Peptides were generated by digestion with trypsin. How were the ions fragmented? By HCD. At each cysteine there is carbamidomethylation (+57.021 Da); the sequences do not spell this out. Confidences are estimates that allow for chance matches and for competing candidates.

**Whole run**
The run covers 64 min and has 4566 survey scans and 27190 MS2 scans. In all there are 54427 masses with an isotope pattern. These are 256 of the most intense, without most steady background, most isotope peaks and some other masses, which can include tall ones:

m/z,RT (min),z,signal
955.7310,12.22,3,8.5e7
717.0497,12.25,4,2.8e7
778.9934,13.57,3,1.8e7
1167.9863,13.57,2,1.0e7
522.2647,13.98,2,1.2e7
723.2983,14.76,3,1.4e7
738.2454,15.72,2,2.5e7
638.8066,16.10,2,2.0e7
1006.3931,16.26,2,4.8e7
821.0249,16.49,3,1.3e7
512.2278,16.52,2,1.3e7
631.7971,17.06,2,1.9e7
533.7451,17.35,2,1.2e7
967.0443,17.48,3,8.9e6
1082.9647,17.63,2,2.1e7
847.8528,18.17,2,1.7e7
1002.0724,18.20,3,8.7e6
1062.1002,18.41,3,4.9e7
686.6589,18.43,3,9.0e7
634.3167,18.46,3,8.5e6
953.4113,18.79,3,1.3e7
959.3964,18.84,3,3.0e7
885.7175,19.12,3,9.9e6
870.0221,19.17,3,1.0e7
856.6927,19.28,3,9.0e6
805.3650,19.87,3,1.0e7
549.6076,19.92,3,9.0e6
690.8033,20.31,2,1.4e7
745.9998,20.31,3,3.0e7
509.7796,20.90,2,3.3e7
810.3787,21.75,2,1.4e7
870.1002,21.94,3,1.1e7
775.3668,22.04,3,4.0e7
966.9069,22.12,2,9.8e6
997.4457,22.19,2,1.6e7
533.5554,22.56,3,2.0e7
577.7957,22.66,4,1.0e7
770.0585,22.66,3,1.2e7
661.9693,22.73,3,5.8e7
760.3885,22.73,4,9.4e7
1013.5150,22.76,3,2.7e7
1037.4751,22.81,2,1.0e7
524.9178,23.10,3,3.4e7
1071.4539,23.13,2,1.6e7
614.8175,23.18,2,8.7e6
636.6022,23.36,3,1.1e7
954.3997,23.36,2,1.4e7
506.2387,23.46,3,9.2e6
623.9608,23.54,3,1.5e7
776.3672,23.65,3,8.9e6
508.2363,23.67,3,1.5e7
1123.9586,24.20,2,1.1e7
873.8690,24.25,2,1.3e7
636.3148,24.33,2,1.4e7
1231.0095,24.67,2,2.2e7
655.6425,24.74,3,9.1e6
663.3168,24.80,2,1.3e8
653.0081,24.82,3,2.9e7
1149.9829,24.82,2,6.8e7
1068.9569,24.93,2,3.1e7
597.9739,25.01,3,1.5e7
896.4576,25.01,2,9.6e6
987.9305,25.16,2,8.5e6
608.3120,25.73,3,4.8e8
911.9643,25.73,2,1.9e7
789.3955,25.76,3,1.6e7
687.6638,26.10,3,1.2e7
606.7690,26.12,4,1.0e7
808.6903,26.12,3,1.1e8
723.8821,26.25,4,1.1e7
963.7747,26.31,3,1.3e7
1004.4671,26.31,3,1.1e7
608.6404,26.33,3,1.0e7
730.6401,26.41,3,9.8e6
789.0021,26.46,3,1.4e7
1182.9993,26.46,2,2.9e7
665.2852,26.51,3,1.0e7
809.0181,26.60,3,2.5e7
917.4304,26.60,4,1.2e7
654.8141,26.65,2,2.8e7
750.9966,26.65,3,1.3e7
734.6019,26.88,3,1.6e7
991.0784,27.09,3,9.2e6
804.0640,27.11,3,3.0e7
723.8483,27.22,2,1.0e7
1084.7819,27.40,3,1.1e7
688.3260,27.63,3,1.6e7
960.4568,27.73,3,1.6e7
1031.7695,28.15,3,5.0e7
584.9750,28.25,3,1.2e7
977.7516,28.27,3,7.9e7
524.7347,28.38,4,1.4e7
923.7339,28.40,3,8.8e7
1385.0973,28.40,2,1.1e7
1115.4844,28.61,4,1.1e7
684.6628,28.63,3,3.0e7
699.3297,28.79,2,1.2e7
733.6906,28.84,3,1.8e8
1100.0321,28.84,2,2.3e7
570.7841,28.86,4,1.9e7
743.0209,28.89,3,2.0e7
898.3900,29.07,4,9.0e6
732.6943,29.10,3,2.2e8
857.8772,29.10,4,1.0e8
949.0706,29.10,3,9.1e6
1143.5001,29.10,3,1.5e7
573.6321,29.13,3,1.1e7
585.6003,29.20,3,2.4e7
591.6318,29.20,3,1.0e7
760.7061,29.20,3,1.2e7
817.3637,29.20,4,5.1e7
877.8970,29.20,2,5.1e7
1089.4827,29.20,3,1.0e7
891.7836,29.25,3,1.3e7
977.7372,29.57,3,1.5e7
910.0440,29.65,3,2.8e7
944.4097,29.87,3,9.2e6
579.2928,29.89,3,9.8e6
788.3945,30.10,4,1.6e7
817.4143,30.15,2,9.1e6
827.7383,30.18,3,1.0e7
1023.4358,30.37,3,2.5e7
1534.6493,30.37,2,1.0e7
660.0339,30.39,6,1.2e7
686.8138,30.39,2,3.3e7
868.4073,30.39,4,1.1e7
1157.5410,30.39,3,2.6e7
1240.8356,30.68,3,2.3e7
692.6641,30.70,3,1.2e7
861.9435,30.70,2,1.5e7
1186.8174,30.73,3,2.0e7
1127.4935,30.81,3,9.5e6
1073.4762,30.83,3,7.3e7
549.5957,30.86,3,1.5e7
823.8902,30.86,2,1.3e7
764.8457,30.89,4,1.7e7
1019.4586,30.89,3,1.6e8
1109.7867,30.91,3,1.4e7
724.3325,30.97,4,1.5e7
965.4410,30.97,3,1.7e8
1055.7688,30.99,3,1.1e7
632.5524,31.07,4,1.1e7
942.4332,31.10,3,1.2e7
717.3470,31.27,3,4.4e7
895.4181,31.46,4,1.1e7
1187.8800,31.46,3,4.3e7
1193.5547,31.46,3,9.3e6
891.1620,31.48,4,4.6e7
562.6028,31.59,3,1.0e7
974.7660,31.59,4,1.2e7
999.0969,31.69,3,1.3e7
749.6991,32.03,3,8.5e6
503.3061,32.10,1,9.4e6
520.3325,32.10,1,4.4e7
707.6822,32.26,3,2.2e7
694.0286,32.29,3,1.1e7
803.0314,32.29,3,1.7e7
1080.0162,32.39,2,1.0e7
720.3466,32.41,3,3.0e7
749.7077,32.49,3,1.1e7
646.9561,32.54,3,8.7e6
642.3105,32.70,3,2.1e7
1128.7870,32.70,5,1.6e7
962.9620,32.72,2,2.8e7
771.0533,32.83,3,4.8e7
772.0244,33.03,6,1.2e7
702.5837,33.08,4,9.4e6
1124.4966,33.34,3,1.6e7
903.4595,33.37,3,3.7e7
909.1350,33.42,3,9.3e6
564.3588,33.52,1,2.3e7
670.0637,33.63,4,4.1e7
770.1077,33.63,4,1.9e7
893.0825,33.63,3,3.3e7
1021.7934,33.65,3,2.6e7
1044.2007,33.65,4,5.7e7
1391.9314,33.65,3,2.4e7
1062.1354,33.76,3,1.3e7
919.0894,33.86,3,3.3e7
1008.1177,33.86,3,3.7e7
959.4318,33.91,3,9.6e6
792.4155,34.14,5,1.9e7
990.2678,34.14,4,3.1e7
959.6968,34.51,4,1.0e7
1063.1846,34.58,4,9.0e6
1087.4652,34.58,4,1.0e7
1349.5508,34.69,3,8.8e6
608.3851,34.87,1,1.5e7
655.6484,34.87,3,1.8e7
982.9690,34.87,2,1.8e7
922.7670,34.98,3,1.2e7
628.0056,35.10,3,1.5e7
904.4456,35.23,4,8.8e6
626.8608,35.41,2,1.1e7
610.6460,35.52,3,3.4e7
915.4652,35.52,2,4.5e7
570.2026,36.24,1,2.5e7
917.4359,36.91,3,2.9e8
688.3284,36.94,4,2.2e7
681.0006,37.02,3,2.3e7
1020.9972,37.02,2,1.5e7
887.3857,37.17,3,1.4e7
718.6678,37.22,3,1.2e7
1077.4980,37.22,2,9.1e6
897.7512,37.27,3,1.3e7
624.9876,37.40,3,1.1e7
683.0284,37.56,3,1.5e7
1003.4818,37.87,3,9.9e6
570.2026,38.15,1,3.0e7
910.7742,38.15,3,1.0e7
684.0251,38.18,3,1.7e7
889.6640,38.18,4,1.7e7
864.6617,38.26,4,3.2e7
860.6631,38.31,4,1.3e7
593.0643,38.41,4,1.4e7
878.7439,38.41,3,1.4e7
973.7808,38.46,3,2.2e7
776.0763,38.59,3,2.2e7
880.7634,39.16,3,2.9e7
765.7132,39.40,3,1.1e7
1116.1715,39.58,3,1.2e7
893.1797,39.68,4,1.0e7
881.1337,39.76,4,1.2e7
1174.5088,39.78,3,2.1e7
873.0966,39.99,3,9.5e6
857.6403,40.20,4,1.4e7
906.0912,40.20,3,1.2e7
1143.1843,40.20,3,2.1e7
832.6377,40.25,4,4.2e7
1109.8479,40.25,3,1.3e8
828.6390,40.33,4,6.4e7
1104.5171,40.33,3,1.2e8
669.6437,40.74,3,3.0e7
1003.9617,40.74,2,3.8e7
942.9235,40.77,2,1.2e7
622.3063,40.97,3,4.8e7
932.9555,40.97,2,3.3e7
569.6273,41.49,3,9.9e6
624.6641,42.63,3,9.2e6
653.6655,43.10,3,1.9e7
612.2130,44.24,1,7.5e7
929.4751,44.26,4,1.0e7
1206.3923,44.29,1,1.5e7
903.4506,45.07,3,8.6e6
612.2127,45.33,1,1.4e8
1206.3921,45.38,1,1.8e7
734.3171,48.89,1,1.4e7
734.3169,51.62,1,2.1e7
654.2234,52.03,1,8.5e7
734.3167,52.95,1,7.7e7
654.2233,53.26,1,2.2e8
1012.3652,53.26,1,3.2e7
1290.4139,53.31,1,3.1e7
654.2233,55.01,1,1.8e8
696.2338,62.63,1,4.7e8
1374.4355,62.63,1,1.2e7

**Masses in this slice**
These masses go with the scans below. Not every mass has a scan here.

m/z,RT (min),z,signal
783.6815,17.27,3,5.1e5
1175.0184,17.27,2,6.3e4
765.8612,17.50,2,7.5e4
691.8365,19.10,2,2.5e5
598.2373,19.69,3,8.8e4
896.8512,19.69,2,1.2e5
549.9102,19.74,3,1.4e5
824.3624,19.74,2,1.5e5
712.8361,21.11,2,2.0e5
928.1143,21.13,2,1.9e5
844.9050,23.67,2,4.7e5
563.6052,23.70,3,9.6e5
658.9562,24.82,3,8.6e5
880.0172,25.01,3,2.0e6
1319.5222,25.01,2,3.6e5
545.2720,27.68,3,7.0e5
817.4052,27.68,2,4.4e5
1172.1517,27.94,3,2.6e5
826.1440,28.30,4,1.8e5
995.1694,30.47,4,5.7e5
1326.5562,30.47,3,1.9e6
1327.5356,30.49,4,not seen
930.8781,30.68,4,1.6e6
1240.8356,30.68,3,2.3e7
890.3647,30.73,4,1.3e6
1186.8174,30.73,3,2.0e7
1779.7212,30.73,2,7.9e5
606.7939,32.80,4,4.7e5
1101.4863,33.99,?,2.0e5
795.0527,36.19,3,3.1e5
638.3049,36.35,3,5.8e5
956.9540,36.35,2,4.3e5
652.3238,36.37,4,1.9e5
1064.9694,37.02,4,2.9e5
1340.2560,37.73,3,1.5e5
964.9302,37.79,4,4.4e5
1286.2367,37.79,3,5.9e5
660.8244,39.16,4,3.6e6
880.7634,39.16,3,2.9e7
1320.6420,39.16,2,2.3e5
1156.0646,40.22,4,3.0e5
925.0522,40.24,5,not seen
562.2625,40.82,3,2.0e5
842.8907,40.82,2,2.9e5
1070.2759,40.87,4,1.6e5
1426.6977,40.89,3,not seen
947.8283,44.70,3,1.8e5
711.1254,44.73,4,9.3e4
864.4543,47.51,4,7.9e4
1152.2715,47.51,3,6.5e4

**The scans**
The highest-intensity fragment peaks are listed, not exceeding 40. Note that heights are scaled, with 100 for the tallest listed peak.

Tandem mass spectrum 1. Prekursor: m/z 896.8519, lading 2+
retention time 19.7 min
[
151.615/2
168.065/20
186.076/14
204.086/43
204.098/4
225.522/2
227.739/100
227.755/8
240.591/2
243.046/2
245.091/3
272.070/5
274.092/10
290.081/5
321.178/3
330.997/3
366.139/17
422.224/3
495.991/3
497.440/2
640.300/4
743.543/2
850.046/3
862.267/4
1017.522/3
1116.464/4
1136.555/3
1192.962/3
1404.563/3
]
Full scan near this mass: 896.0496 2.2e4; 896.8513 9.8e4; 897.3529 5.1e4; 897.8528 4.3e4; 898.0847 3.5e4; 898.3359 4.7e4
Matched peaks: 321.178 -> y3 +SSK, 422.224 -> y4 +T, 640.300 -> y6 +SM, 1116.464 -> y10, 1404.563 -> y12 +CQ, 290.081 -> b2 +EC, 272.070 -> b2-18
Best candidate: ECVCQTCSQSMTSSK
Chance of being right: 0.90
Could also be: none in contention

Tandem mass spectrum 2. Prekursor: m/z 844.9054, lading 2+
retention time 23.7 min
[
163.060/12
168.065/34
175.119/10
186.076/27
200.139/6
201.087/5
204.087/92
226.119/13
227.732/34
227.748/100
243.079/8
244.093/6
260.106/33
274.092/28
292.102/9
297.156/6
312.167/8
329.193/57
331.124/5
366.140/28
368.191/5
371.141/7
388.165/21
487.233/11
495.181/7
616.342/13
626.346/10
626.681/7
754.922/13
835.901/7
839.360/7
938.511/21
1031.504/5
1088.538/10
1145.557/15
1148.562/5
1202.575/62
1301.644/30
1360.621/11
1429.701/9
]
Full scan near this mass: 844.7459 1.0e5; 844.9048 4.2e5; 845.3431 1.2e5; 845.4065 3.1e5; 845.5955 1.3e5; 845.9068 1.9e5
Matched peaks: 175.119 -> y1 +R, 329.193 -> y3 +PG, 616.342 -> y6 +SSL, 1031.504 -> y10, 1088.538 -> y11 +G, 1145.557 -> y12 +G, 1202.575 -> y13 +G, 1301.644 -> y14 +V, 1429.701 -> y15 +Q, 260.106 -> b2 +MQ, 388.165 -> b3 +Q, 487.233 -> b4 +V, 1360.621 -> b14, 312.167 -> y3-17, 243.079 -> b2-17, 371.141 -> b3-17, 835.901 -> precursor-18(2+)
Best candidate: MQQVGGGGQTESSLPGR
Chance of being right: 0.99
Could also be: none in contention

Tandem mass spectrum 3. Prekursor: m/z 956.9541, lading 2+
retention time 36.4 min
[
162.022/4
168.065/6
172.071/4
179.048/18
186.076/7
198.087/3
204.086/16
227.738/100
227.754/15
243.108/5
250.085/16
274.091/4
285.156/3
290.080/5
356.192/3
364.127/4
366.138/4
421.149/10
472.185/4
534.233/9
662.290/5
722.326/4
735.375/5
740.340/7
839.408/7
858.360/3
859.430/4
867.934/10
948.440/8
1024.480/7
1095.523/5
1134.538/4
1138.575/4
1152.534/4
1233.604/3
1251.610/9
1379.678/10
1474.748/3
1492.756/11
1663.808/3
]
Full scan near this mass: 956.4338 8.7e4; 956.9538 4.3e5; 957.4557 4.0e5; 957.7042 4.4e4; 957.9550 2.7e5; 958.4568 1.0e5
Matched peaks: 179.048 -> y1 +C, 250.085 -> y2 +A, 364.127 -> y3 +N, 421.149 -> y4 +G, 534.233 -> y5 +I, 662.290 -> y6 +Q, 290.080 -> b2 +EC, 740.340 -> b6, 839.408 -> b7 +V, 1024.480 -> b9 +GQ, 1095.523 -> b10 +A, 1152.534 -> b11 +G, 1251.610 -> b12 +V, 1379.678 -> b13 +Q, 1492.756 -> b14 +I, 1663.808 -> b16 +GN, 867.934 -> b17(2+) +A, 472.185 -> b4-18, 722.326 -> b6-18, 1134.538 -> b11-18, 1233.604 -> b12-18, 1474.748 -> b14-18, 948.440 -> precursor-17(2+), 172.071 -> internal-GN, 243.108 -> internal-GNA, 285.156 -> internal-VGQ, 356.192 -> internal-VGQA
Best candidate: ECISIHVGQAGVQIGNAC
Chance of being right: 0.99
Could also be: none in contention

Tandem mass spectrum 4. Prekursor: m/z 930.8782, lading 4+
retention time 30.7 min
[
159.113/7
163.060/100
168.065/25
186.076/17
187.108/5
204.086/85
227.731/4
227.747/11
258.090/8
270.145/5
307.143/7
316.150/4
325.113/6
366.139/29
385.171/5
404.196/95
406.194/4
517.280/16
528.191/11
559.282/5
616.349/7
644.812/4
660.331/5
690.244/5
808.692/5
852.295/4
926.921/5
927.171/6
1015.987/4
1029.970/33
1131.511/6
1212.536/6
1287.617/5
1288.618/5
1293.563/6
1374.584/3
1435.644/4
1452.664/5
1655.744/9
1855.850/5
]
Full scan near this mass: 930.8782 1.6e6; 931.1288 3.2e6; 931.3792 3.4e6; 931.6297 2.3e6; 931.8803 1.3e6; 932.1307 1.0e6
Matched peaks: 307.143 -> y2 +CK, 404.196 -> y3 +P, 517.280 -> y4 +I, 616.349 -> y5 +V, 187.108 -> b2 +SV, 316.150 -> b3 +E, 1452.664 -> b13, 1435.644 -> b13-17, 159.113 -> a2, 168.065 -> ox HexNAc-2H2O, 186.076 -> ox HexNAc-H2O, 204.086 -> ox HexNAc, 366.139 -> ox HexHexNAc, 528.191 -> ox Hex2HexNAc, 808.692 -> Y3(3+), 1029.970 -> Y1(2+), 1131.511 -> Y2(2+), 1212.536 -> Y3(2+), 1293.563 -> Y4(2+), 1374.584 -> Y5(2+), 1855.850 -> Y0, 258.090 -> internal-PC
Best candidate: SVEFTSCN[+1864.6342]DTVVIPCK
Chance of being right: 0.90
Could also be: none in contention

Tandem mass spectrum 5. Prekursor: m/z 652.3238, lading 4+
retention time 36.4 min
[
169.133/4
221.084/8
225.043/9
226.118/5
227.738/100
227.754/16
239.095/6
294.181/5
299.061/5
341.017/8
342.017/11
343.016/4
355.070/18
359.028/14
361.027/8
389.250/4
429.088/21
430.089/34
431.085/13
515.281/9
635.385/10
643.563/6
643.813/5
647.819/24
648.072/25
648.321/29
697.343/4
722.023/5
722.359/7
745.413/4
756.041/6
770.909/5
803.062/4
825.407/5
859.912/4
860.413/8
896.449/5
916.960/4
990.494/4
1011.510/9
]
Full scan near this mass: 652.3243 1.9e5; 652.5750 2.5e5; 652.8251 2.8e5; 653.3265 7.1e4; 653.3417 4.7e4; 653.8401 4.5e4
Matched peaks: 389.250 -> y3 +LTR, 825.407 -> y7, 896.449 -> y8 +A, 859.912 -> y15(2+), 722.023 -> y19(3+), 803.062 -> y22(3+) +AAT, 647.819 -> precursor-18(4+), 648.072 -> precursor-17(4+), 648.321 -> precursor-17(4+) isotope, 722.359 -> y19(3+) isotope, 860.413 -> y15(2+) isotope
Best candidate: QAAATGQFLSNVHFTHAFSSDLTR
Chance of being right: 0.90
Could also be: none in contention

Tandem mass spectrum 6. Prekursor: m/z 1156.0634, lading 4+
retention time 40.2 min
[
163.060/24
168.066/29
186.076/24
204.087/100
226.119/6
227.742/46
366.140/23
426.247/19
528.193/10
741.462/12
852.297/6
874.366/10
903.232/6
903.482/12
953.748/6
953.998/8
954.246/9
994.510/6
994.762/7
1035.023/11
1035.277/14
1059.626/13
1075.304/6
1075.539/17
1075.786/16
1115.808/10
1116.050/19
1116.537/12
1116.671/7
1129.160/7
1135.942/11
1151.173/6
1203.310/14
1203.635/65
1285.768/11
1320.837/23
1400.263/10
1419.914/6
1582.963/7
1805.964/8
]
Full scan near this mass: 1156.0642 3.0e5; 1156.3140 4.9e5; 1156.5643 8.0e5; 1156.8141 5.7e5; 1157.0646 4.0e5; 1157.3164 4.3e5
Matched peaks: no ion series assigned
Best candidate: unidentified

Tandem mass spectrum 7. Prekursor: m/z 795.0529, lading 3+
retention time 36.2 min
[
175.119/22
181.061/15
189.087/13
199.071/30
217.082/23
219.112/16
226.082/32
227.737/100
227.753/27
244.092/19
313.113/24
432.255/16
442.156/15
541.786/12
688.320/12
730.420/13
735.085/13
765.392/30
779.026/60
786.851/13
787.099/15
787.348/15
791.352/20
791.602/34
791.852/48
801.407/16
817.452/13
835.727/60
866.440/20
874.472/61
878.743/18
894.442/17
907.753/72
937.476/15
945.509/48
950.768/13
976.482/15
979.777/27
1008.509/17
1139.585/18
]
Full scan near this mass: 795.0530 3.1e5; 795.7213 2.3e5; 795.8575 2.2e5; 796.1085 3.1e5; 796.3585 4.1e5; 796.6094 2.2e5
Matched peaks: 175.119 -> y1 +R, 765.392 -> y7, 866.440 -> y8 +T, 937.476 -> y9 +A, 1008.509 -> y10 +A, 219.112 -> b2 +AF
Best candidate: AFVEVNEEGTEAVAATGSTITMR
Chance of being right: 0.90
Could also be: none in contention
Probably co-isolated: ENSESEGISCHYWSLFDGHAGSGAAVVASR, 4+, precursor 795.86. Ions: 244.092 -> b2, 432.255 -> y4, 730.420 -> y8, 817.452 -> y9, 874.472 -> y10, 945.509 -> y11, 1139.585 -> y13

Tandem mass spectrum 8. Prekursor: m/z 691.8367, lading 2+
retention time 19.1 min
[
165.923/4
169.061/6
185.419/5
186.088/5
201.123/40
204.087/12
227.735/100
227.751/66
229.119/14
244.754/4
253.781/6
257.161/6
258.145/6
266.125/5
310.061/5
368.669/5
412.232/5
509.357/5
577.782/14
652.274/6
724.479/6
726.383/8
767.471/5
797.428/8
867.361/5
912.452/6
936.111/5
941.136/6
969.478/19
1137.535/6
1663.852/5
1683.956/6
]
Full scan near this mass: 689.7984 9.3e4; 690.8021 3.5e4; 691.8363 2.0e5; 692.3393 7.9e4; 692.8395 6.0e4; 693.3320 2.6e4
Matched peaks: 412.232 -> y3 +HQK, 726.383 -> y6 +SNL, 797.428 -> y7 +A, 912.452 -> y8 +D, 969.478 -> y9 +G, 577.782 -> y11(2+) +GQ, 229.119 -> b2 +DI, 257.161 -> y2-18, 1137.535 -> y11-17, 201.123 -> a2, 258.145 -> a3
Best candidate: DIGQGDASNLHQK
Chance of being right: 0.99
Could also be: none in contention

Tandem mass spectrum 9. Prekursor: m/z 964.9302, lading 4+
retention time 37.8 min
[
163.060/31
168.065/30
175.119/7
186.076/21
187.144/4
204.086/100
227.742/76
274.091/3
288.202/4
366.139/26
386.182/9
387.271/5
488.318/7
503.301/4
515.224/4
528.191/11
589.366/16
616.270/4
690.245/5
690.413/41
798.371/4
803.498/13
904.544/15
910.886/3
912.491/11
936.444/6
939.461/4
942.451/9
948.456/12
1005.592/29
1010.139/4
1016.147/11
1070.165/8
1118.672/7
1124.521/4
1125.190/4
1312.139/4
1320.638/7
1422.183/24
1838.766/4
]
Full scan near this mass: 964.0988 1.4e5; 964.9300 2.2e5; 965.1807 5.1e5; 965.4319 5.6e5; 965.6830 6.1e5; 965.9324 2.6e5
Matched peaks: 175.119 -> y1 +R, 288.202 -> y2 +L, 387.271 -> y3 +V, 488.318 -> y4 +T, 589.366 -> y5 +T, 690.413 -> y6 +T, 803.498 -> y7 +L, 904.544 -> y8 +T, 1005.592 -> y9 +T, 503.301 -> y9(2+), 1118.672 -> y10 +L, 386.182 -> b3 +TFH, 515.224 -> b4 +E, 616.270 -> b5 +T, 910.886 -> b16-17(2+), 168.065 -> ox HexNAc-2H2O, 186.076 -> ox HexNAc-H2O, 204.086 -> ox HexNAc, 366.139 -> ox HexHexNAc, 528.191 -> ox Hex2HexNAc, 948.456 -> Y1(3+), 1016.147 -> Y2(3+), 1070.165 -> Y3(3+), 1320.638 -> Y0(2+), 1422.183 -> Y1(2+)
Best candidate: TFHETLN[+1216.4229]CCGSNTLTTLTTTVLR
Chance of being right: 0.90
Could also be: none in contention

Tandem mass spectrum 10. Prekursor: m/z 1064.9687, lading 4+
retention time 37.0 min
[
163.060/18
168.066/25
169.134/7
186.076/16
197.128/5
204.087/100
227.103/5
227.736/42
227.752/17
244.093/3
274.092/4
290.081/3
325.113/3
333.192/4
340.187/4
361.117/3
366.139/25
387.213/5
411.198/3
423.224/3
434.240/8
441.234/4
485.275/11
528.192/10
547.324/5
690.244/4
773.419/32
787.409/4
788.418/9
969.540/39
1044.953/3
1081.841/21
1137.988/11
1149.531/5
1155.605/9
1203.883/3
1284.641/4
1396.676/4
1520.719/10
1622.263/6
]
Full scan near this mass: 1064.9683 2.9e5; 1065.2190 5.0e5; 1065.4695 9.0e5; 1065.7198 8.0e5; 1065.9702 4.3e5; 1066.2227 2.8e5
Matched peaks: 333.192 -> y2 +WK, 434.240 -> y3 +T, 547.324 -> y4 +I, 773.419 -> y6 +PE, 387.213 -> y6(2+), 969.540 -> y8 +PV, 485.275 -> y8(2+), 1155.605 -> y10 +GE, 1284.641 -> y11 +E, 244.093 -> b2 +NE, 1396.676 -> b13, 168.066 -> ox HexNAc-2H2O, 186.076 -> ox HexNAc-H2O, 204.087 -> ox HexNAc, 366.139 -> ox HexHexNAc, 528.192 -> ox Hex2HexNAc, 1081.841 -> Y1(3+), 1149.531 -> Y2(3+), 1520.719 -> Y0(2+), 1622.263 -> Y1(2+), 169.134 -> internal-PV-28, 197.128 -> internal-PV, 227.103 -> internal-EP, 290.081 -> internal-CE, 340.187 -> internal-PEI, 361.117 -> internal-CEA, 423.224 -> internal-EPVP, 441.234 -> internal-PEIT
Best candidate: NETTSENGHVTLICEAEGEPVPEITWK with an N-glycan of about 1216 Da, composition not settled
Chance of being right: 0.90
Could also be: none in contention

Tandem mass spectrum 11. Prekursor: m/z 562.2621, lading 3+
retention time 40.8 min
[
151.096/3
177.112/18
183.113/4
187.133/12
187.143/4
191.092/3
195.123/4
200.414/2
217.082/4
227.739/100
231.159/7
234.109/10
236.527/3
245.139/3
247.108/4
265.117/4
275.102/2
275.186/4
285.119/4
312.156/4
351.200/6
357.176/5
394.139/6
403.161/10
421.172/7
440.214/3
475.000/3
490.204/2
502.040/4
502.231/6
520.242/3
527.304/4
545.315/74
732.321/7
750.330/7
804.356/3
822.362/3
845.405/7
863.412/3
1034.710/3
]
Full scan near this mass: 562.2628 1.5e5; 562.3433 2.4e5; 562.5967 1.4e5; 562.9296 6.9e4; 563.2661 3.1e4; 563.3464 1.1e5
Matched peaks: 234.109 -> y2 +TN, 394.139 -> y3 +C, 822.362 -> y7, 421.172 -> b3 +EYQ, 520.242 -> b4 +V, 750.330 -> b6 +ET, 863.412 -> b7 +I, 217.082 -> y2-17, 804.356 -> y7-18, 275.102 -> b2-18, 403.161 -> b3-18, 502.231 -> b4-18, 732.321 -> b6-18, 845.405 -> b7-18, 265.117 -> a2, 357.176 -> internal-QVE
Best candidate: EYQVETIVDTLCTN
Chance of being right: 0.90
Could also be: none in contention

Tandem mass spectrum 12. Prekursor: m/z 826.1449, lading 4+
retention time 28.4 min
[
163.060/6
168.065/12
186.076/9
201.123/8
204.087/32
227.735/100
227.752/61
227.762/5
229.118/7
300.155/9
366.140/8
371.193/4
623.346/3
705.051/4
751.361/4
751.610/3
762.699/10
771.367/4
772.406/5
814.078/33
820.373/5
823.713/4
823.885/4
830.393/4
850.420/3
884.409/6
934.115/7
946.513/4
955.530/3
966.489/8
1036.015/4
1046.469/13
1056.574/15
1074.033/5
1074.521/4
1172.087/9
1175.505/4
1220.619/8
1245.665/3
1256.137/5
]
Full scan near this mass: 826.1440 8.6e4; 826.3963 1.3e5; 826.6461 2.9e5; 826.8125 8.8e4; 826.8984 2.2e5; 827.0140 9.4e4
Matched peaks: 1074.033 -> y19(2+), 1172.087 -> y21(2+) +PV, 1220.619 -> y22(2+) +P, 814.078 -> y22(3+), 1256.137 -> y23(2+) +A, 934.115 -> y25(3+) +CE, 751.361 -> y27(4+) +AM, 229.118 -> b2 +VE, 300.155 -> b3 +A, 371.193 -> b4 +A, 1245.665 -> y11-17, 1175.505 -> b22-17(2+), 201.123 -> a2, 751.610 -> y27(4+) isotope
Best candidate: VEAAMCEAPPVTDSTQHSQPTEPLAPERPR
Chance of being right: 0.90
Could also be: none in contention

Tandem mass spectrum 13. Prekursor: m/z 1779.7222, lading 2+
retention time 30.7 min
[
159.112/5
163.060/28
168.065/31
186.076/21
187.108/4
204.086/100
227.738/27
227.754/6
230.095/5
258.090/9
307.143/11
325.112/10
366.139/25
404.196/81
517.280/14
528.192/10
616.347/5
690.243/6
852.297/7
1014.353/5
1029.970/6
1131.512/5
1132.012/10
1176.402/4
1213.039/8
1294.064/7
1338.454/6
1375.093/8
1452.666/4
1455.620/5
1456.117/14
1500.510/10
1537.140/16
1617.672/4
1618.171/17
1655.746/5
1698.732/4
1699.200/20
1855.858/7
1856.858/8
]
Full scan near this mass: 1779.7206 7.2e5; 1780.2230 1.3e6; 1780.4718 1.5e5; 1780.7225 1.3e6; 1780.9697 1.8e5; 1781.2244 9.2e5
Matched peaks: 307.143 -> y2 +CK, 404.196 -> y3 +P, 517.280 -> y4 +I, 616.347 -> y5 +V, 187.108 -> b2 +SV, 1452.666 -> b13, 159.112 -> a2, 168.065 -> ox HexNAc-2H2O, 186.076 -> ox HexNAc-H2O, 204.086 -> ox HexNAc, 366.139 -> ox HexHexNAc, 528.192 -> ox Hex2HexNAc, 1029.970 -> Y1(2+), 1131.512 -> Y2(2+), 1855.858 -> Y0, 230.095 -> internal-PC-28, 258.090 -> internal-PC, 1132.012 -> Y2(2+) isotope, 1856.858 -> Y0 isotope
Best candidate: SVEFTSCN[+1702.5813]DTVVIPCK
Chance of being right: 0.90
Could also be: none in contention

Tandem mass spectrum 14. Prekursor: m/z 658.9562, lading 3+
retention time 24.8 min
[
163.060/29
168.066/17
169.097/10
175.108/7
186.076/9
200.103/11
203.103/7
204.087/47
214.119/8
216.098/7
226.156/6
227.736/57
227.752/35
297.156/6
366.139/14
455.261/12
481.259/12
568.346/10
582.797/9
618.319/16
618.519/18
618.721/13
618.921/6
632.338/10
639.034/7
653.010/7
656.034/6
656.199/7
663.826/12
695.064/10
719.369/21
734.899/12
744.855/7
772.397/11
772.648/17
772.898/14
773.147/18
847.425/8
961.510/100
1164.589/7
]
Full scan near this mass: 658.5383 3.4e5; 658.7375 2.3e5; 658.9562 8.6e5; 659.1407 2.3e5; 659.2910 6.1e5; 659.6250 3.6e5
Matched peaks: no ion series assigned
Best candidate: QQSSEQEAESAYTEPYK
Chance of being right: 0.40
Could also be: none of these (prob. 0.60)

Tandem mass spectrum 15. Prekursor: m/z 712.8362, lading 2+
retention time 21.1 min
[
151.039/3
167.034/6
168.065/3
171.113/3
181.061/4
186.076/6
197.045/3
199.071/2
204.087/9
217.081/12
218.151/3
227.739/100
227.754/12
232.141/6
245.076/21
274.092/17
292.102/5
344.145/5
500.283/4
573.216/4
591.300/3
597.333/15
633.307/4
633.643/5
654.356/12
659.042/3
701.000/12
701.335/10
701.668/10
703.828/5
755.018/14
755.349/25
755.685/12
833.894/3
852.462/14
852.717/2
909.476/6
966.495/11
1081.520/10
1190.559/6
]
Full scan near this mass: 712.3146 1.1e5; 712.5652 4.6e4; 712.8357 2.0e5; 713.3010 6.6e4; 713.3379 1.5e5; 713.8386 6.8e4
Matched peaks: 218.151 -> y2 +AK, 500.283 -> y6, 597.333 -> y7 +P, 654.356 -> y8 +G, 852.462 -> y10 +PT, 909.476 -> y11 +G, 966.495 -> y12 +G, 1081.520 -> y13 +D, 245.076 -> b2 +DE, 344.145 -> b3 +V, 573.216 -> b6 +DGG, 217.081 -> a2, 703.828 -> precursor-18(2+)
Best candidate: DEVDGGPTGPPGGAAK
Chance of being right: 0.99
Could also be: none in contention

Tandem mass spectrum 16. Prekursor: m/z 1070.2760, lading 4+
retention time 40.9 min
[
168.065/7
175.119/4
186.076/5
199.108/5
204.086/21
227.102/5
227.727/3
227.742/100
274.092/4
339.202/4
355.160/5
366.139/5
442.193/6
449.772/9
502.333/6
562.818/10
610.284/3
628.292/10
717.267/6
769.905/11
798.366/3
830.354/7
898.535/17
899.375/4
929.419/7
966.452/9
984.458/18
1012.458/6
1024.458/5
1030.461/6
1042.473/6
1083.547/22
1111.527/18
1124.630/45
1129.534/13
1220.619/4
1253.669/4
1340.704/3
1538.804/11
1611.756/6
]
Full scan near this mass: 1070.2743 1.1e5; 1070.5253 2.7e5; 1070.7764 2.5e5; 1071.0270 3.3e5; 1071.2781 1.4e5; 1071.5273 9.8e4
Matched peaks: 175.119 -> y1 +R, 502.333 -> y4 +LTL, 898.535 -> y8, 449.772 -> y8(2+), 1124.630 -> y10 +PE, 562.818 -> y10(2+), 1253.669 -> y11 +E, 1340.704 -> y12 +S, 1538.804 -> y14 +PT, 769.905 -> y14(2+), 1083.547 -> y20(2+), 717.267 -> b6, 830.354 -> b7 +I, 929.419 -> b8 +V, 1030.461 -> b9 +T, 1129.534 -> b10 +V, 1012.458 -> b9-18, 1111.527 -> b10-18, 199.108 -> internal-PT, 227.102 -> internal-EP, 339.202 -> internal-PLQ, 355.160 -> internal-PQE, 442.193 -> internal-PQES, 628.292 -> internal-PLQSSD
Best candidate: SQQDEEIVTVPQESPTASSVPLQSSDPTSEPEPEAVLTLR
Chance of being right: 0.90
Could also be: none in contention

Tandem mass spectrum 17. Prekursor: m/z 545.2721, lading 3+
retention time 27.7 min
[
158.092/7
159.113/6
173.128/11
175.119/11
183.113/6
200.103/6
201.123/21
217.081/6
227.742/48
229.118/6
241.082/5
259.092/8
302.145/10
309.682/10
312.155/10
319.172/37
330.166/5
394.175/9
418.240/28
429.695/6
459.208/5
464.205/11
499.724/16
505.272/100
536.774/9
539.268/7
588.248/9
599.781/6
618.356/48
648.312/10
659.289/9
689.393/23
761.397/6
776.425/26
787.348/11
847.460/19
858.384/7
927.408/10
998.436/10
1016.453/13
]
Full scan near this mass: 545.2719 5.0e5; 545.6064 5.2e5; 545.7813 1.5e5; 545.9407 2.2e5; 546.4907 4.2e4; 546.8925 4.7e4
Matched peaks: 175.119 -> y1 +R, 319.172 -> y3 +GS, 418.240 -> y4 +V, 505.272 -> y5 +S, 618.356 -> y6 +I, 309.682 -> y6(2+), 689.393 -> y7 +A, 776.425 -> y8 +S, 847.460 -> y9 +A, 201.123 -> b2 +LS, 330.166 -> b3 +E, 459.208 -> b4 +E, 588.248 -> b5 +E, 659.289 -> b6 +A, 787.348 -> b7 +Q, 858.384 -> b8 +A, 1016.453 -> b10 +SA, 158.092 -> y1-17, 302.145 -> y3-17, 183.113 -> b2-18, 312.155 -> b3-18, 927.408 -> b9-18, 998.436 -> b10-18, 173.128 -> a2, 539.268 -> precursor-18(3+), 200.103 -> internal-AQ, 217.081 -> internal-SE, 241.082 -> internal-EE-18, 259.092 -> internal-EE
Best candidate: LSEEEAQASAISVGSR
Chance of being right: 0.99
Could also be: none in contention

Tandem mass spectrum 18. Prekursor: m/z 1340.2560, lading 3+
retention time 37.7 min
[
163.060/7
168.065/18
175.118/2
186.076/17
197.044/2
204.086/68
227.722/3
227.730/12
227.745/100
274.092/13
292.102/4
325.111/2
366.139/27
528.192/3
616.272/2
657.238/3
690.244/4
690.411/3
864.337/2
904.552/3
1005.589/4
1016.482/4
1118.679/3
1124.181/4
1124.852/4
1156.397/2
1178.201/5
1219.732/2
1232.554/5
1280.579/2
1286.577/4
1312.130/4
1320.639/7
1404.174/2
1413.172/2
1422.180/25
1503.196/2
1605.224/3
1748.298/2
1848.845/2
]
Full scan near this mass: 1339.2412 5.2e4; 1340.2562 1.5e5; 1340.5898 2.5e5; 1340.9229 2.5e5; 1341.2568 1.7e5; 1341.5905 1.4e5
Matched peaks: 175.118 -> y1 +R, 690.411 -> y6, 904.552 -> y8 +TL, 1005.589 -> y9 +T, 1118.679 -> y10 +L, 1219.732 -> y11 +T, 616.272 -> b5, 168.065 -> ox HexNAc-2H2O, 186.076 -> ox HexNAc-H2O, 204.086 -> ox HexNAc, 366.139 -> ox HexHexNAc, 528.192 -> ox Hex2HexNAc, 1124.181 -> Y4(3+), 1178.201 -> Y5(3+), 1320.639 -> Y0(2+), 1422.180 -> Y1(2+)
Best candidate: TFHETLNCCGSNTLTTLTTTVLR plus an N-glycan near 1378 Da; its composition is open
Chance of being right: 0.90
Could also be: none in contention

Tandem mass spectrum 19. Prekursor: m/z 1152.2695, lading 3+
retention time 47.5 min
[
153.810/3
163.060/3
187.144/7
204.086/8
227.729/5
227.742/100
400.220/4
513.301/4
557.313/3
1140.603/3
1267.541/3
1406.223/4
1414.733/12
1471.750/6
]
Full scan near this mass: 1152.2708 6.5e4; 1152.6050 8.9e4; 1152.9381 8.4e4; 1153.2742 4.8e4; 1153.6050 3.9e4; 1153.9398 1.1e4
Matched peaks: 1414.733 -> y26(2+), 1471.750 -> y27(2+) +N, 400.220 -> b4, 513.301 -> b5 +L, 1140.603 -> b11, 1406.223 -> y26-17(2+), 187.144 -> a2
Best candidate: TLANLNPESSLFIIASKTFTTQETITNAETAK
Chance of being right: 0.60
Could also be: none of these (prob. 0.40)

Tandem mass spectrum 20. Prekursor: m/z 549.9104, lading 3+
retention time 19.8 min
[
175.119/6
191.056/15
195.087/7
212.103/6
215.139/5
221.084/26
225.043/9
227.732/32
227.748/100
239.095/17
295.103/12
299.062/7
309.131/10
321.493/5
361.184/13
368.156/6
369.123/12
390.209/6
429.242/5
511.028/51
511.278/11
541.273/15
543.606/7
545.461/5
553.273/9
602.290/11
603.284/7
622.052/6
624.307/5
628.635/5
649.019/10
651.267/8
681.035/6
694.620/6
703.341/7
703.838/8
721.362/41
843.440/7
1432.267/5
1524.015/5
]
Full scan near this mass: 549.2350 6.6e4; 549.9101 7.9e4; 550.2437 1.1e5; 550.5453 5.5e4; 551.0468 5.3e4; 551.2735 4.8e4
Matched peaks: 175.119 -> y1 +R, 553.273 -> y4 +SYQ, 624.307 -> y5 +A, 721.362 -> y6 +P, 361.184 -> y6(2+), 703.341 -> y6-18
Best candidate: ECNPPNSQPASYQR
Chance of being right: 0.90
Could also be: none in contention

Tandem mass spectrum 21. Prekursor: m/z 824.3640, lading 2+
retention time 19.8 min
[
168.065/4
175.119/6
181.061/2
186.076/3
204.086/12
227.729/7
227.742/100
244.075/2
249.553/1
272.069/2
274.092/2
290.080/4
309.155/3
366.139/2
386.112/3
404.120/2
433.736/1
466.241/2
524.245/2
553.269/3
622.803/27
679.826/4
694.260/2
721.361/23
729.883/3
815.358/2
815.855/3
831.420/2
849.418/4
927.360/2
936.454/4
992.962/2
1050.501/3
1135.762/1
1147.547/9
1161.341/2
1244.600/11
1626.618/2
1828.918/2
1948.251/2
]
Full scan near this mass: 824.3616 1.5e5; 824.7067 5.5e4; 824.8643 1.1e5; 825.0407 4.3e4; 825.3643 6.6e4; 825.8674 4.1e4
The same neutral mass as scan 20, at another charge and at about the same time. The peaks in common include that scan's y1, y4 and y6.
Matched peaks: 175.119 -> y1 +R, 466.241 -> y3 +YQ, 553.269 -> y4 +S, 721.361 -> y6 +PA, 849.418 -> y7 +Q, 936.454 -> y8 +S, 1050.501 -> y9 +N, 1147.547 -> y10 +P, 1244.600 -> y11 +P, 622.803 -> y11(2+), 679.826 -> y12(2+) +N, 290.080 -> b2 +EC, 404.120 -> b3 +N, 927.360 -> b8, 272.069 -> b2-18, 386.112 -> b3-18, 694.260 -> b6-18, 815.358 -> precursor-18(2+), 815.855 -> precursor-17(2+), 309.155 -> internal-NPP, 524.245 -> internal-PPNSQ
Best candidate: ECNPPNSQPASYQR
Chance of being right: 0.99
Could also be: none in contention

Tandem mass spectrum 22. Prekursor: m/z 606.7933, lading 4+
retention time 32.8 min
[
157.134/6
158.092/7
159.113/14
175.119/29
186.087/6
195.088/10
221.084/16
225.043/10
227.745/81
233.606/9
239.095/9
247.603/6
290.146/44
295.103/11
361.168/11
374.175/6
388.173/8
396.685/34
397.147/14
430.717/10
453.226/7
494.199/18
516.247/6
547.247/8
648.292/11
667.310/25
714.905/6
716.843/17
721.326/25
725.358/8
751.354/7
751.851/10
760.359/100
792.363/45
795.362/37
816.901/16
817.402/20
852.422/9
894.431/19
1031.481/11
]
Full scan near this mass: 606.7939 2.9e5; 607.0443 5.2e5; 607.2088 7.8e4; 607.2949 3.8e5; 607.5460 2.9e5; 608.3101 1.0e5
Matched peaks: 175.119 -> y1 +R, 290.146 -> y2 +D, 547.247 -> y5 +AAD, 648.292 -> y6 +T, 795.362 -> y7 +F, 894.431 -> y8 +V, 1031.481 -> y9 +H, 516.247 -> y9(2+), 667.310 -> y12(2+) +NST, 716.843 -> y13(2+) +V, 760.359 -> y14(2+) +S, 816.901 -> y15(2+) +I, 852.422 -> y16(2+) +A, 195.088 -> b2 +GH, 397.147 -> b4 +DS, 494.199 -> b5 +P, 247.603 -> b5(2+), 721.326 -> b7 +IN, 361.168 -> b7(2+), 792.363 -> b8 +A, 396.685 -> b8(2+), 453.226 -> b9(2+) +I, 158.092 -> y1-17, 751.354 -> y14-18(2+), 751.851 -> y14-17(2+), 388.173 -> b8-17(2+), 186.087 -> internal-NA, 817.402 -> y15(2+) isotope
Best candidate: GHDSPINAISVNSTHVFTAADDR
Chance of being right: 0.99
Could also be: none in contention

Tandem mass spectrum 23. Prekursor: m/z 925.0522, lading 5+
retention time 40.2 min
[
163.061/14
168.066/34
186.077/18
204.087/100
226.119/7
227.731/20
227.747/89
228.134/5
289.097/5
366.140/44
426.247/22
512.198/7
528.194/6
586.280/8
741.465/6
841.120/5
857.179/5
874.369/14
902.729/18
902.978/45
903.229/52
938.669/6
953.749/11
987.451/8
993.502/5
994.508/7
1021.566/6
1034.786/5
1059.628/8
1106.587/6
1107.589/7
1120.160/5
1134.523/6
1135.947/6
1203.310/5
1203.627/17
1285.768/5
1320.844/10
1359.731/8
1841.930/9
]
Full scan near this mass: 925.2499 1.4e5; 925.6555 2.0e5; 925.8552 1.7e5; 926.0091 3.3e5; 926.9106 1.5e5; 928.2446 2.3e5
Matched peaks: no ion series assigned
Best candidate: unassigned

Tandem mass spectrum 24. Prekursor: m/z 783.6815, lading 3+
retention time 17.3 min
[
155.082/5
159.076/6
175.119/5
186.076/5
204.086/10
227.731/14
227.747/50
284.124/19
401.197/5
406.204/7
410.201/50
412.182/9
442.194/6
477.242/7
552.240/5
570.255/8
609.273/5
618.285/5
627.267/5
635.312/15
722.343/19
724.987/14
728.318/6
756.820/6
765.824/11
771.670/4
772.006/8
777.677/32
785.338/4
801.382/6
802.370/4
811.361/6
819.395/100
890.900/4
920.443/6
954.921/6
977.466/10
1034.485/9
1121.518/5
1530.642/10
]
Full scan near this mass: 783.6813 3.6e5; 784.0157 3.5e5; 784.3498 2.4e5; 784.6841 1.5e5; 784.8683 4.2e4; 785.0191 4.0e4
Matched peaks: 175.119 -> y1 +R, 406.204 -> y4 +GSS, 477.242 -> y5 +A, 635.312 -> y7 +GT, 722.343 -> y8 +S, 819.395 -> y9 +P, 410.201 -> y9(2+), 920.443 -> y10 +T, 977.466 -> y11 +G, 1034.485 -> y12 +G, 1121.518 -> y13 +S, 618.285 -> y15(2+) +GG, 811.361 -> y20(2+), 159.076 -> b2 +AS, 442.194 -> b5 +PGE, 570.255 -> b6 +Q, 627.267 -> b7 +G, 728.318 -> b8 +T, 785.338 -> b9 +G, 1530.642 -> b19, 801.382 -> y9-18, 802.370 -> y9-17, 401.197 -> y9-18(2+), 552.240 -> b6-18, 777.677 -> precursor-18(3+), 155.082 -> internal-PG, 284.124 -> internal-PGE, 412.182 -> internal-PGEQ
Best candidate: ASPGEQGTGGSGQGGSGGTPSGTAGSSR
Chance of being right: 0.99
Could also be: none in contention

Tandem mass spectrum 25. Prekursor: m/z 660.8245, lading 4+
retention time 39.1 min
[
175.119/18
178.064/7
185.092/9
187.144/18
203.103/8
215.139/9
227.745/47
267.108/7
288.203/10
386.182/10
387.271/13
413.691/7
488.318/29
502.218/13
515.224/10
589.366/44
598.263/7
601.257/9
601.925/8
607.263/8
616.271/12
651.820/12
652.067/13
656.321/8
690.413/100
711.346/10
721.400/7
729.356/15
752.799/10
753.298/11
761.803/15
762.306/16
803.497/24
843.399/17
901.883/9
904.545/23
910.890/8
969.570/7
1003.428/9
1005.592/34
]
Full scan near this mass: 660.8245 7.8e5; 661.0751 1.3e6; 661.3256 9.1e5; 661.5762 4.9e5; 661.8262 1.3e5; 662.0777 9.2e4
Matched peaks: 175.119 -> y1 +R, 288.203 -> y2 +L, 387.271 -> y3 +V, 488.318 -> y4 +T, 589.366 -> y5 +T, 690.413 -> y6 +T, 803.497 -> y7 +L, 904.545 -> y8 +T, 1005.592 -> y9 +T, 386.182 -> b3 +TFH, 515.224 -> b4 +E, 616.271 -> b5 +T, 729.356 -> b6 +L, 843.399 -> b7 +N, 1003.428 -> b8 +C, 502.218 -> b8(2+), 761.803 -> b13(2+), 598.263 -> b5-18, 711.346 -> b6-18, 413.691 -> b7-17(2+), 752.799 -> b13-18(2+), 753.298 -> b13-17(2+), 656.321 -> precursor-18(4+), 185.092 -> internal-TT-18, 187.144 -> internal-TL-28, 203.103 -> internal-TT, 215.139 -> internal-TL, 267.108 -> internal-HE, 762.306 -> b13(2+) isotope
Best candidate: TFHETLNCCGSNTLTTLTTTVLR
Chance of being right: 0.99
Could also be: none in contention

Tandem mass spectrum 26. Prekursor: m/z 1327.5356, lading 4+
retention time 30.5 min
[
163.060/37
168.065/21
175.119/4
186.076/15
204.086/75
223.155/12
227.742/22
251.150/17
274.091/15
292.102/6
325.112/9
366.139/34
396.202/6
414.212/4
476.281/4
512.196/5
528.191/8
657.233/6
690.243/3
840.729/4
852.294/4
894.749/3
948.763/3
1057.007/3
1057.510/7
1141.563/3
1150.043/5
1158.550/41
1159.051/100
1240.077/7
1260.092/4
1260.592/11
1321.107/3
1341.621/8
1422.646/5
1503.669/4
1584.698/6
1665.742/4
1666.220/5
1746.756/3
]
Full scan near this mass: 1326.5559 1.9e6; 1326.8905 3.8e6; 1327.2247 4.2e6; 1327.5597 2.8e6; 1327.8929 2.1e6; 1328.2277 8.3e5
Matched peaks: 175.119 -> y1 +R, 476.281 -> y4 +TSL, 251.150 -> b2 +HL, 414.212 -> b3 +Y, 396.202 -> b3-18, 223.155 -> a2, 168.065 -> ox HexNAc-2H2O, 186.076 -> ox HexNAc-H2O, 204.086 -> ox HexNAc, 274.091 -> ox NeuAc-H2O, 292.102 -> ox NeuAc, 366.139 -> ox HexHexNAc, 512.196 -> ox HexHexNAcFuc, 528.191 -> ox Hex2HexNAc, 657.233 -> ox HexHexNAcNeuAc, 1057.007 -> Y0(2+), 1158.550 -> Y1(2+), 1260.092 -> Y2(2+), 1057.510 -> Y0(2+) isotope, 1159.051 -> Y1(2+) isotope, 1260.592 -> Y2(2+) isotope
Best candidate: HLYTTTGGETDFTNVTSLR with an N-glycan of about 3194 Da, composition not settled
Chance of being right: 0.90
Could also be: none in contention

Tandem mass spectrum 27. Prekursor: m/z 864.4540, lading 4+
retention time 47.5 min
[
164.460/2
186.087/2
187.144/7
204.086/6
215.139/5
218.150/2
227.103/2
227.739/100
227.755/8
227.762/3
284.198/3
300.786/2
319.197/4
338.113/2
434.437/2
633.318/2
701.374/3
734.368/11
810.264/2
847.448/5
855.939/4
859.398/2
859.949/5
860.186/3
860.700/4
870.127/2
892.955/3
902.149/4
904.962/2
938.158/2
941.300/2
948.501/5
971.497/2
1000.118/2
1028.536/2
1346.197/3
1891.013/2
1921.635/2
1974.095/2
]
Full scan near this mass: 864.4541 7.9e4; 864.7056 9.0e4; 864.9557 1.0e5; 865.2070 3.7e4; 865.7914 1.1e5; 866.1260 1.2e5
Matched peaks: 218.150 -> y2 +AK, 319.197 -> y3 +T, 633.318 -> y6 +NAE, 734.368 -> y7 +T, 847.448 -> y8 +I, 948.501 -> y9 +T, 971.497 -> y18(2+), 215.139 -> b2 +TL, 187.144 -> a2, 859.949 -> precursor-18(4+)
Best candidate: TLANLNPESSLFIIASKTFTTQETITNAETAK
Chance of being right: 0.90
Could also be: none in contention

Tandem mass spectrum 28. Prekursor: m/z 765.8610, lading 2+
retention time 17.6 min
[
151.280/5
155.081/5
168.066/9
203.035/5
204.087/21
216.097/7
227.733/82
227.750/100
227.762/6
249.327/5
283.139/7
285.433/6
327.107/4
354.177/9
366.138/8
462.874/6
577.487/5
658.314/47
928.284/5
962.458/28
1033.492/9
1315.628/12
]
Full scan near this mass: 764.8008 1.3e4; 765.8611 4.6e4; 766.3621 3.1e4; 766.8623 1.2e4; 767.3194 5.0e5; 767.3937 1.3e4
Matched peaks: 962.458 -> y10, 1033.492 -> y11 +A, 1315.628 -> y14 +PGQ, 658.314 -> y14(2+), 216.097 -> b2 +SQ, 283.139 -> internal-QPG, 354.177 -> internal-PGQA
Best candidate: SQPGQAPSAGTSDTAR
Chance of being right: 0.60
Could also be: none of these (prob. 0.40)

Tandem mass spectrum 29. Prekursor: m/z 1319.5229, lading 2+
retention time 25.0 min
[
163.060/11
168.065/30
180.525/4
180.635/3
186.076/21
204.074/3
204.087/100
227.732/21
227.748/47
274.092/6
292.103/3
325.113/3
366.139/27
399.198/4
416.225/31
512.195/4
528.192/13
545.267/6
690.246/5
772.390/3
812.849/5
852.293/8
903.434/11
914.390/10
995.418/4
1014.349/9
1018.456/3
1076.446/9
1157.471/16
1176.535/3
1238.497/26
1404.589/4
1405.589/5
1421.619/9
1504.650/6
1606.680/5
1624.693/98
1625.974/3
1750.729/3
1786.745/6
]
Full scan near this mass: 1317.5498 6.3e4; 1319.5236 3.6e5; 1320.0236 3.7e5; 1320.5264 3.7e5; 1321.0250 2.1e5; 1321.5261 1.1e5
Matched peaks: 416.225 -> y4, 545.267 -> y5 +E, 772.390 -> y7 +NL, 903.434 -> y8 +M, 1018.456 -> y9 +D, 1176.535 -> y11 +GT, 399.198 -> y4-17, 168.065 -> ox HexNAc-2H2O, 186.076 -> ox HexNAc-H2O, 204.087 -> ox HexNAc, 366.139 -> ox HexHexNAc, 512.195 -> ox HexHexNAcFuc, 528.192 -> ox Hex2HexNAc, 995.418 -> Y2+Fuc(2+), 1786.745 -> Y1+Fuc
Best candidate: M[+15.9949]NGTDMNLEPGSR plus an N-glycan near 1200 Da; its composition is open
Chance of being right: 0.90
Could also be: none in contention

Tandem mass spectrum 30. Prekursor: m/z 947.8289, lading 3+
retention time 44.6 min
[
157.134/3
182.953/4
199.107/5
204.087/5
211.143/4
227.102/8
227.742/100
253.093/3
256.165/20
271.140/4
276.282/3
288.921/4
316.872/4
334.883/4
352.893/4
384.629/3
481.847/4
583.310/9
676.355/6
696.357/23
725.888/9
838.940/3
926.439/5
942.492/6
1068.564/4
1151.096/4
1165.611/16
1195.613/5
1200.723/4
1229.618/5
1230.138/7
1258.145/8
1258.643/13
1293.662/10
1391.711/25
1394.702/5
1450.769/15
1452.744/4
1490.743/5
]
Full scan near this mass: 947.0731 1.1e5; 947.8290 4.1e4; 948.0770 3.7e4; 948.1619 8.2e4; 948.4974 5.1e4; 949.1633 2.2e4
Matched peaks: 1068.564 -> y10, 1165.611 -> y11 +P, 583.310 -> y11(2+), 1391.711 -> y13 +PE, 696.357 -> y13(2+), 1229.618 -> y23(2+), 1258.145 -> y24(2+) +G, 1293.662 -> y25(2+) +A, 256.165 -> b3 +AAL, 676.355 -> b14(2+), 1450.769 -> b15 +V, 725.888 -> b15(2+), 838.940 -> b17(2+) +PE, 199.107 -> internal-PE-28, 227.102 -> internal-PE, 253.093 -> internal-DH, 1258.643 -> y24(2+) isotope
Best candidate: AALAGGTTMIIDHVVPEPGSSLLTSFEK
Chance of being right: 0.90
Could also be: none in contention

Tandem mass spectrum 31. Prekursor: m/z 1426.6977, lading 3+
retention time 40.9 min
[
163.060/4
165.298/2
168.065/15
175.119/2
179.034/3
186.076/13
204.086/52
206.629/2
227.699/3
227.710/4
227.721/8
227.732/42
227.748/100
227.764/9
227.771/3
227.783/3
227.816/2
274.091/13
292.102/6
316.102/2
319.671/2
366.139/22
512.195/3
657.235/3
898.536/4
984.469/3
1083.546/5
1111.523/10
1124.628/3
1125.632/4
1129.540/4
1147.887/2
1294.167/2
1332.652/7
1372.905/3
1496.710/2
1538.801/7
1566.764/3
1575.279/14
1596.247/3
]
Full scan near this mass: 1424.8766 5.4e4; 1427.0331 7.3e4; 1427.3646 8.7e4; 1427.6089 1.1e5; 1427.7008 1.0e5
Same neutral mass as scan 16, at another charge and at about the same time. Recurring here: that scan's b10, y1, y8, y10, y14 and y20(2+).
Matched peaks: 175.119 -> y1 +R, 898.536 -> y8, 1124.628 -> y10 +PE, 1538.801 -> y14, 1083.546 -> y20(2+), 1575.279 -> y30(2+), 1129.540 -> b10, 1566.764 -> y30-17(2+), 1111.523 -> b10-18, 1125.632 -> y10 isotope
Best candidate: SQQDEEIVTVPQESPTASSVPLQSSDPTSEPEPEAVLTLR
Chance of being right: 0.60
Could also be: none of these (prob. 0.40)

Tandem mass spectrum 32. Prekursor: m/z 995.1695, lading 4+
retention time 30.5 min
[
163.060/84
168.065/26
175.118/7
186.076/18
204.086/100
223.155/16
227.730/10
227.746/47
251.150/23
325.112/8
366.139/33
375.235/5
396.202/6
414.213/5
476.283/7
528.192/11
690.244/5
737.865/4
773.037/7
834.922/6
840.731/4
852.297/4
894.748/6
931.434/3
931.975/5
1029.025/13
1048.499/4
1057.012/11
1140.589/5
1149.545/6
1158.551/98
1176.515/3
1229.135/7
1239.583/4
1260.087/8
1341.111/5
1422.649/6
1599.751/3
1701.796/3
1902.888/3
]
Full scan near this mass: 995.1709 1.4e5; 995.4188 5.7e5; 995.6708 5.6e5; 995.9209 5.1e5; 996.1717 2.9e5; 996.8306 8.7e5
Matched peaks: 175.118 -> y1 +R, 375.235 -> y3 +SL, 476.283 -> y4 +T, 251.150 -> b2 +HL, 414.213 -> b3 +Y, 1176.515 -> b11, 396.202 -> b3-18, 223.155 -> a2, 168.065 -> ox HexNAc-2H2O, 186.076 -> ox HexNAc-H2O, 204.086 -> ox HexNAc, 366.139 -> ox HexHexNAc, 528.192 -> ox Hex2HexNAc, 1057.012 -> Y0(2+), 1158.551 -> Y1(2+), 1260.087 -> Y2(2+), 1341.111 -> Y3(2+)
Best candidate: HLYTTTGGETDFTN[+1864.6342]VTSLR
Chance of being right: 0.90
Could also be: none in contention

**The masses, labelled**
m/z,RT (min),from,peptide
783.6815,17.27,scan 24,ASPGEQGTGGSGQGGSGGTPSGTAGSSR
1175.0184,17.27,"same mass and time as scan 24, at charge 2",ASPGEQGTGGSGQGGSGGTPSGTAGSSR
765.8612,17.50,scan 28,SQPGQAPSAGTSDTAR (uncertain)
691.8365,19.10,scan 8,DIGQGDASNLHQK
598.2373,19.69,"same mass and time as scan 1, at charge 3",ECVCQTCSQSMTSSK
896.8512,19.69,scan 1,ECVCQTCSQSMTSSK
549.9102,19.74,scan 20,ECNPPNSQPASYQR
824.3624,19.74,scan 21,ECNPPNSQPASYQR
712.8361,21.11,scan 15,DEVDGGPTGPPGGAAK
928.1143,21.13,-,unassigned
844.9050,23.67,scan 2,MQQVGGGGQTESSLPGR
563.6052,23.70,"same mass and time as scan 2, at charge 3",MQQVGGGGQTESSLPGR
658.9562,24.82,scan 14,QQSSEQEAESAYTEPYK (only a guess)
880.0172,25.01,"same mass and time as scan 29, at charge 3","M[+15.9949]NGTDMNLEPGSR with an N-glycan of about 1200 Da, composition not settled"
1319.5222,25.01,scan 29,"M[+15.9949]NGTDMNLEPGSR, glycosylated (about 1200 Da of glycan, composition uncertain)"
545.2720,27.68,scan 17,LSEEEAQASAISVGSR
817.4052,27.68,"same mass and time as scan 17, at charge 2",LSEEEAQASAISVGSR
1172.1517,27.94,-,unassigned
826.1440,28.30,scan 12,VEAAMCEAPPVTDSTQHSQPTEPLAPERPR
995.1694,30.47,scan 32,HLYTTTGGETDFTN[+1864.6342]VTSLR
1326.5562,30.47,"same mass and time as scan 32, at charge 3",HLYTTTGGETDFTN[+1864.6342]VTSLR
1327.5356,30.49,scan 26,HLYTTTGGETDFTNVTSLR plus an N-glycan near 3194 Da; its composition is open
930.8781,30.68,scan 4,SVEFTSCN[+1864.6342]DTVVIPCK
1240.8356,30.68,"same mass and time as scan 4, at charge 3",SVEFTSCN[+1864.6342]DTVVIPCK
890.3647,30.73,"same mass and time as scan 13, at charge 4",SVEFTSCN[+1702.5813]DTVVIPCK
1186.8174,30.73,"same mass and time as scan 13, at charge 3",SVEFTSCN[+1702.5813]DTVVIPCK
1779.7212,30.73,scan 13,SVEFTSCN[+1702.5813]DTVVIPCK
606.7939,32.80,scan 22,GHDSPINAISVNSTHVFTAADDR
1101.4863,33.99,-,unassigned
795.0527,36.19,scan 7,AFVEVNEEGTEAVAATGSTITMR
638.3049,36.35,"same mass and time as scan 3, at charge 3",ECISIHVGQAGVQIGNAC
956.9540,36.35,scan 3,ECISIHVGQAGVQIGNAC
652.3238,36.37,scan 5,QAAATGQFLSNVHFTHAFSSDLTR
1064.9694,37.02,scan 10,NETTSENGHVTLICEAEGEPVPEITWK plus an N-glycan near 1216 Da; its composition is open
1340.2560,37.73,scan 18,"TFHETLNCCGSNTLTTLTTTVLR with an N-glycan of about 1378 Da, composition not settled"
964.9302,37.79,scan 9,TFHETLN[+1216.4229]CCGSNTLTTLTTTVLR
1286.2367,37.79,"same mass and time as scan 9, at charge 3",TFHETLN[+1216.4229]CCGSNTLTTLTTTVLR
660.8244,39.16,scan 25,TFHETLNCCGSNTLTTLTTTVLR
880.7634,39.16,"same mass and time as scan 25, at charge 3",TFHETLNCCGSNTLTTLTTTVLR
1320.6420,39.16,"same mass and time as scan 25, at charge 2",TFHETLNCCGSNTLTTLTTTVLR
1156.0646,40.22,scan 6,unassigned
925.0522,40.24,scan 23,unassigned
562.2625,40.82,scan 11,EYQVETIVDTLCTN
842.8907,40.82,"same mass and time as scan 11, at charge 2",EYQVETIVDTLCTN
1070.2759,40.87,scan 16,SQQDEEIVTVPQESPTASSVPLQSSDPTSEPEPEAVLTLR
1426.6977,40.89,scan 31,SQQDEEIVTVPQESPTASSVPLQSSDPTSEPEPEAVLTLR (uncertain)
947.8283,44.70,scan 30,AALAGGTTMIIDHVVPEPGSSLLTSFEK
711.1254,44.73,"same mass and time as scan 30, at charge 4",AALAGGTTMIIDHVVPEPGSSLLTSFEK
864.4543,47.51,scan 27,TLANLNPESSLFIIASKTFTTQETITNAETAK
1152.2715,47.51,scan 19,TLANLNPESSLFIIASKTFTTQETITNAETAK (uncertain)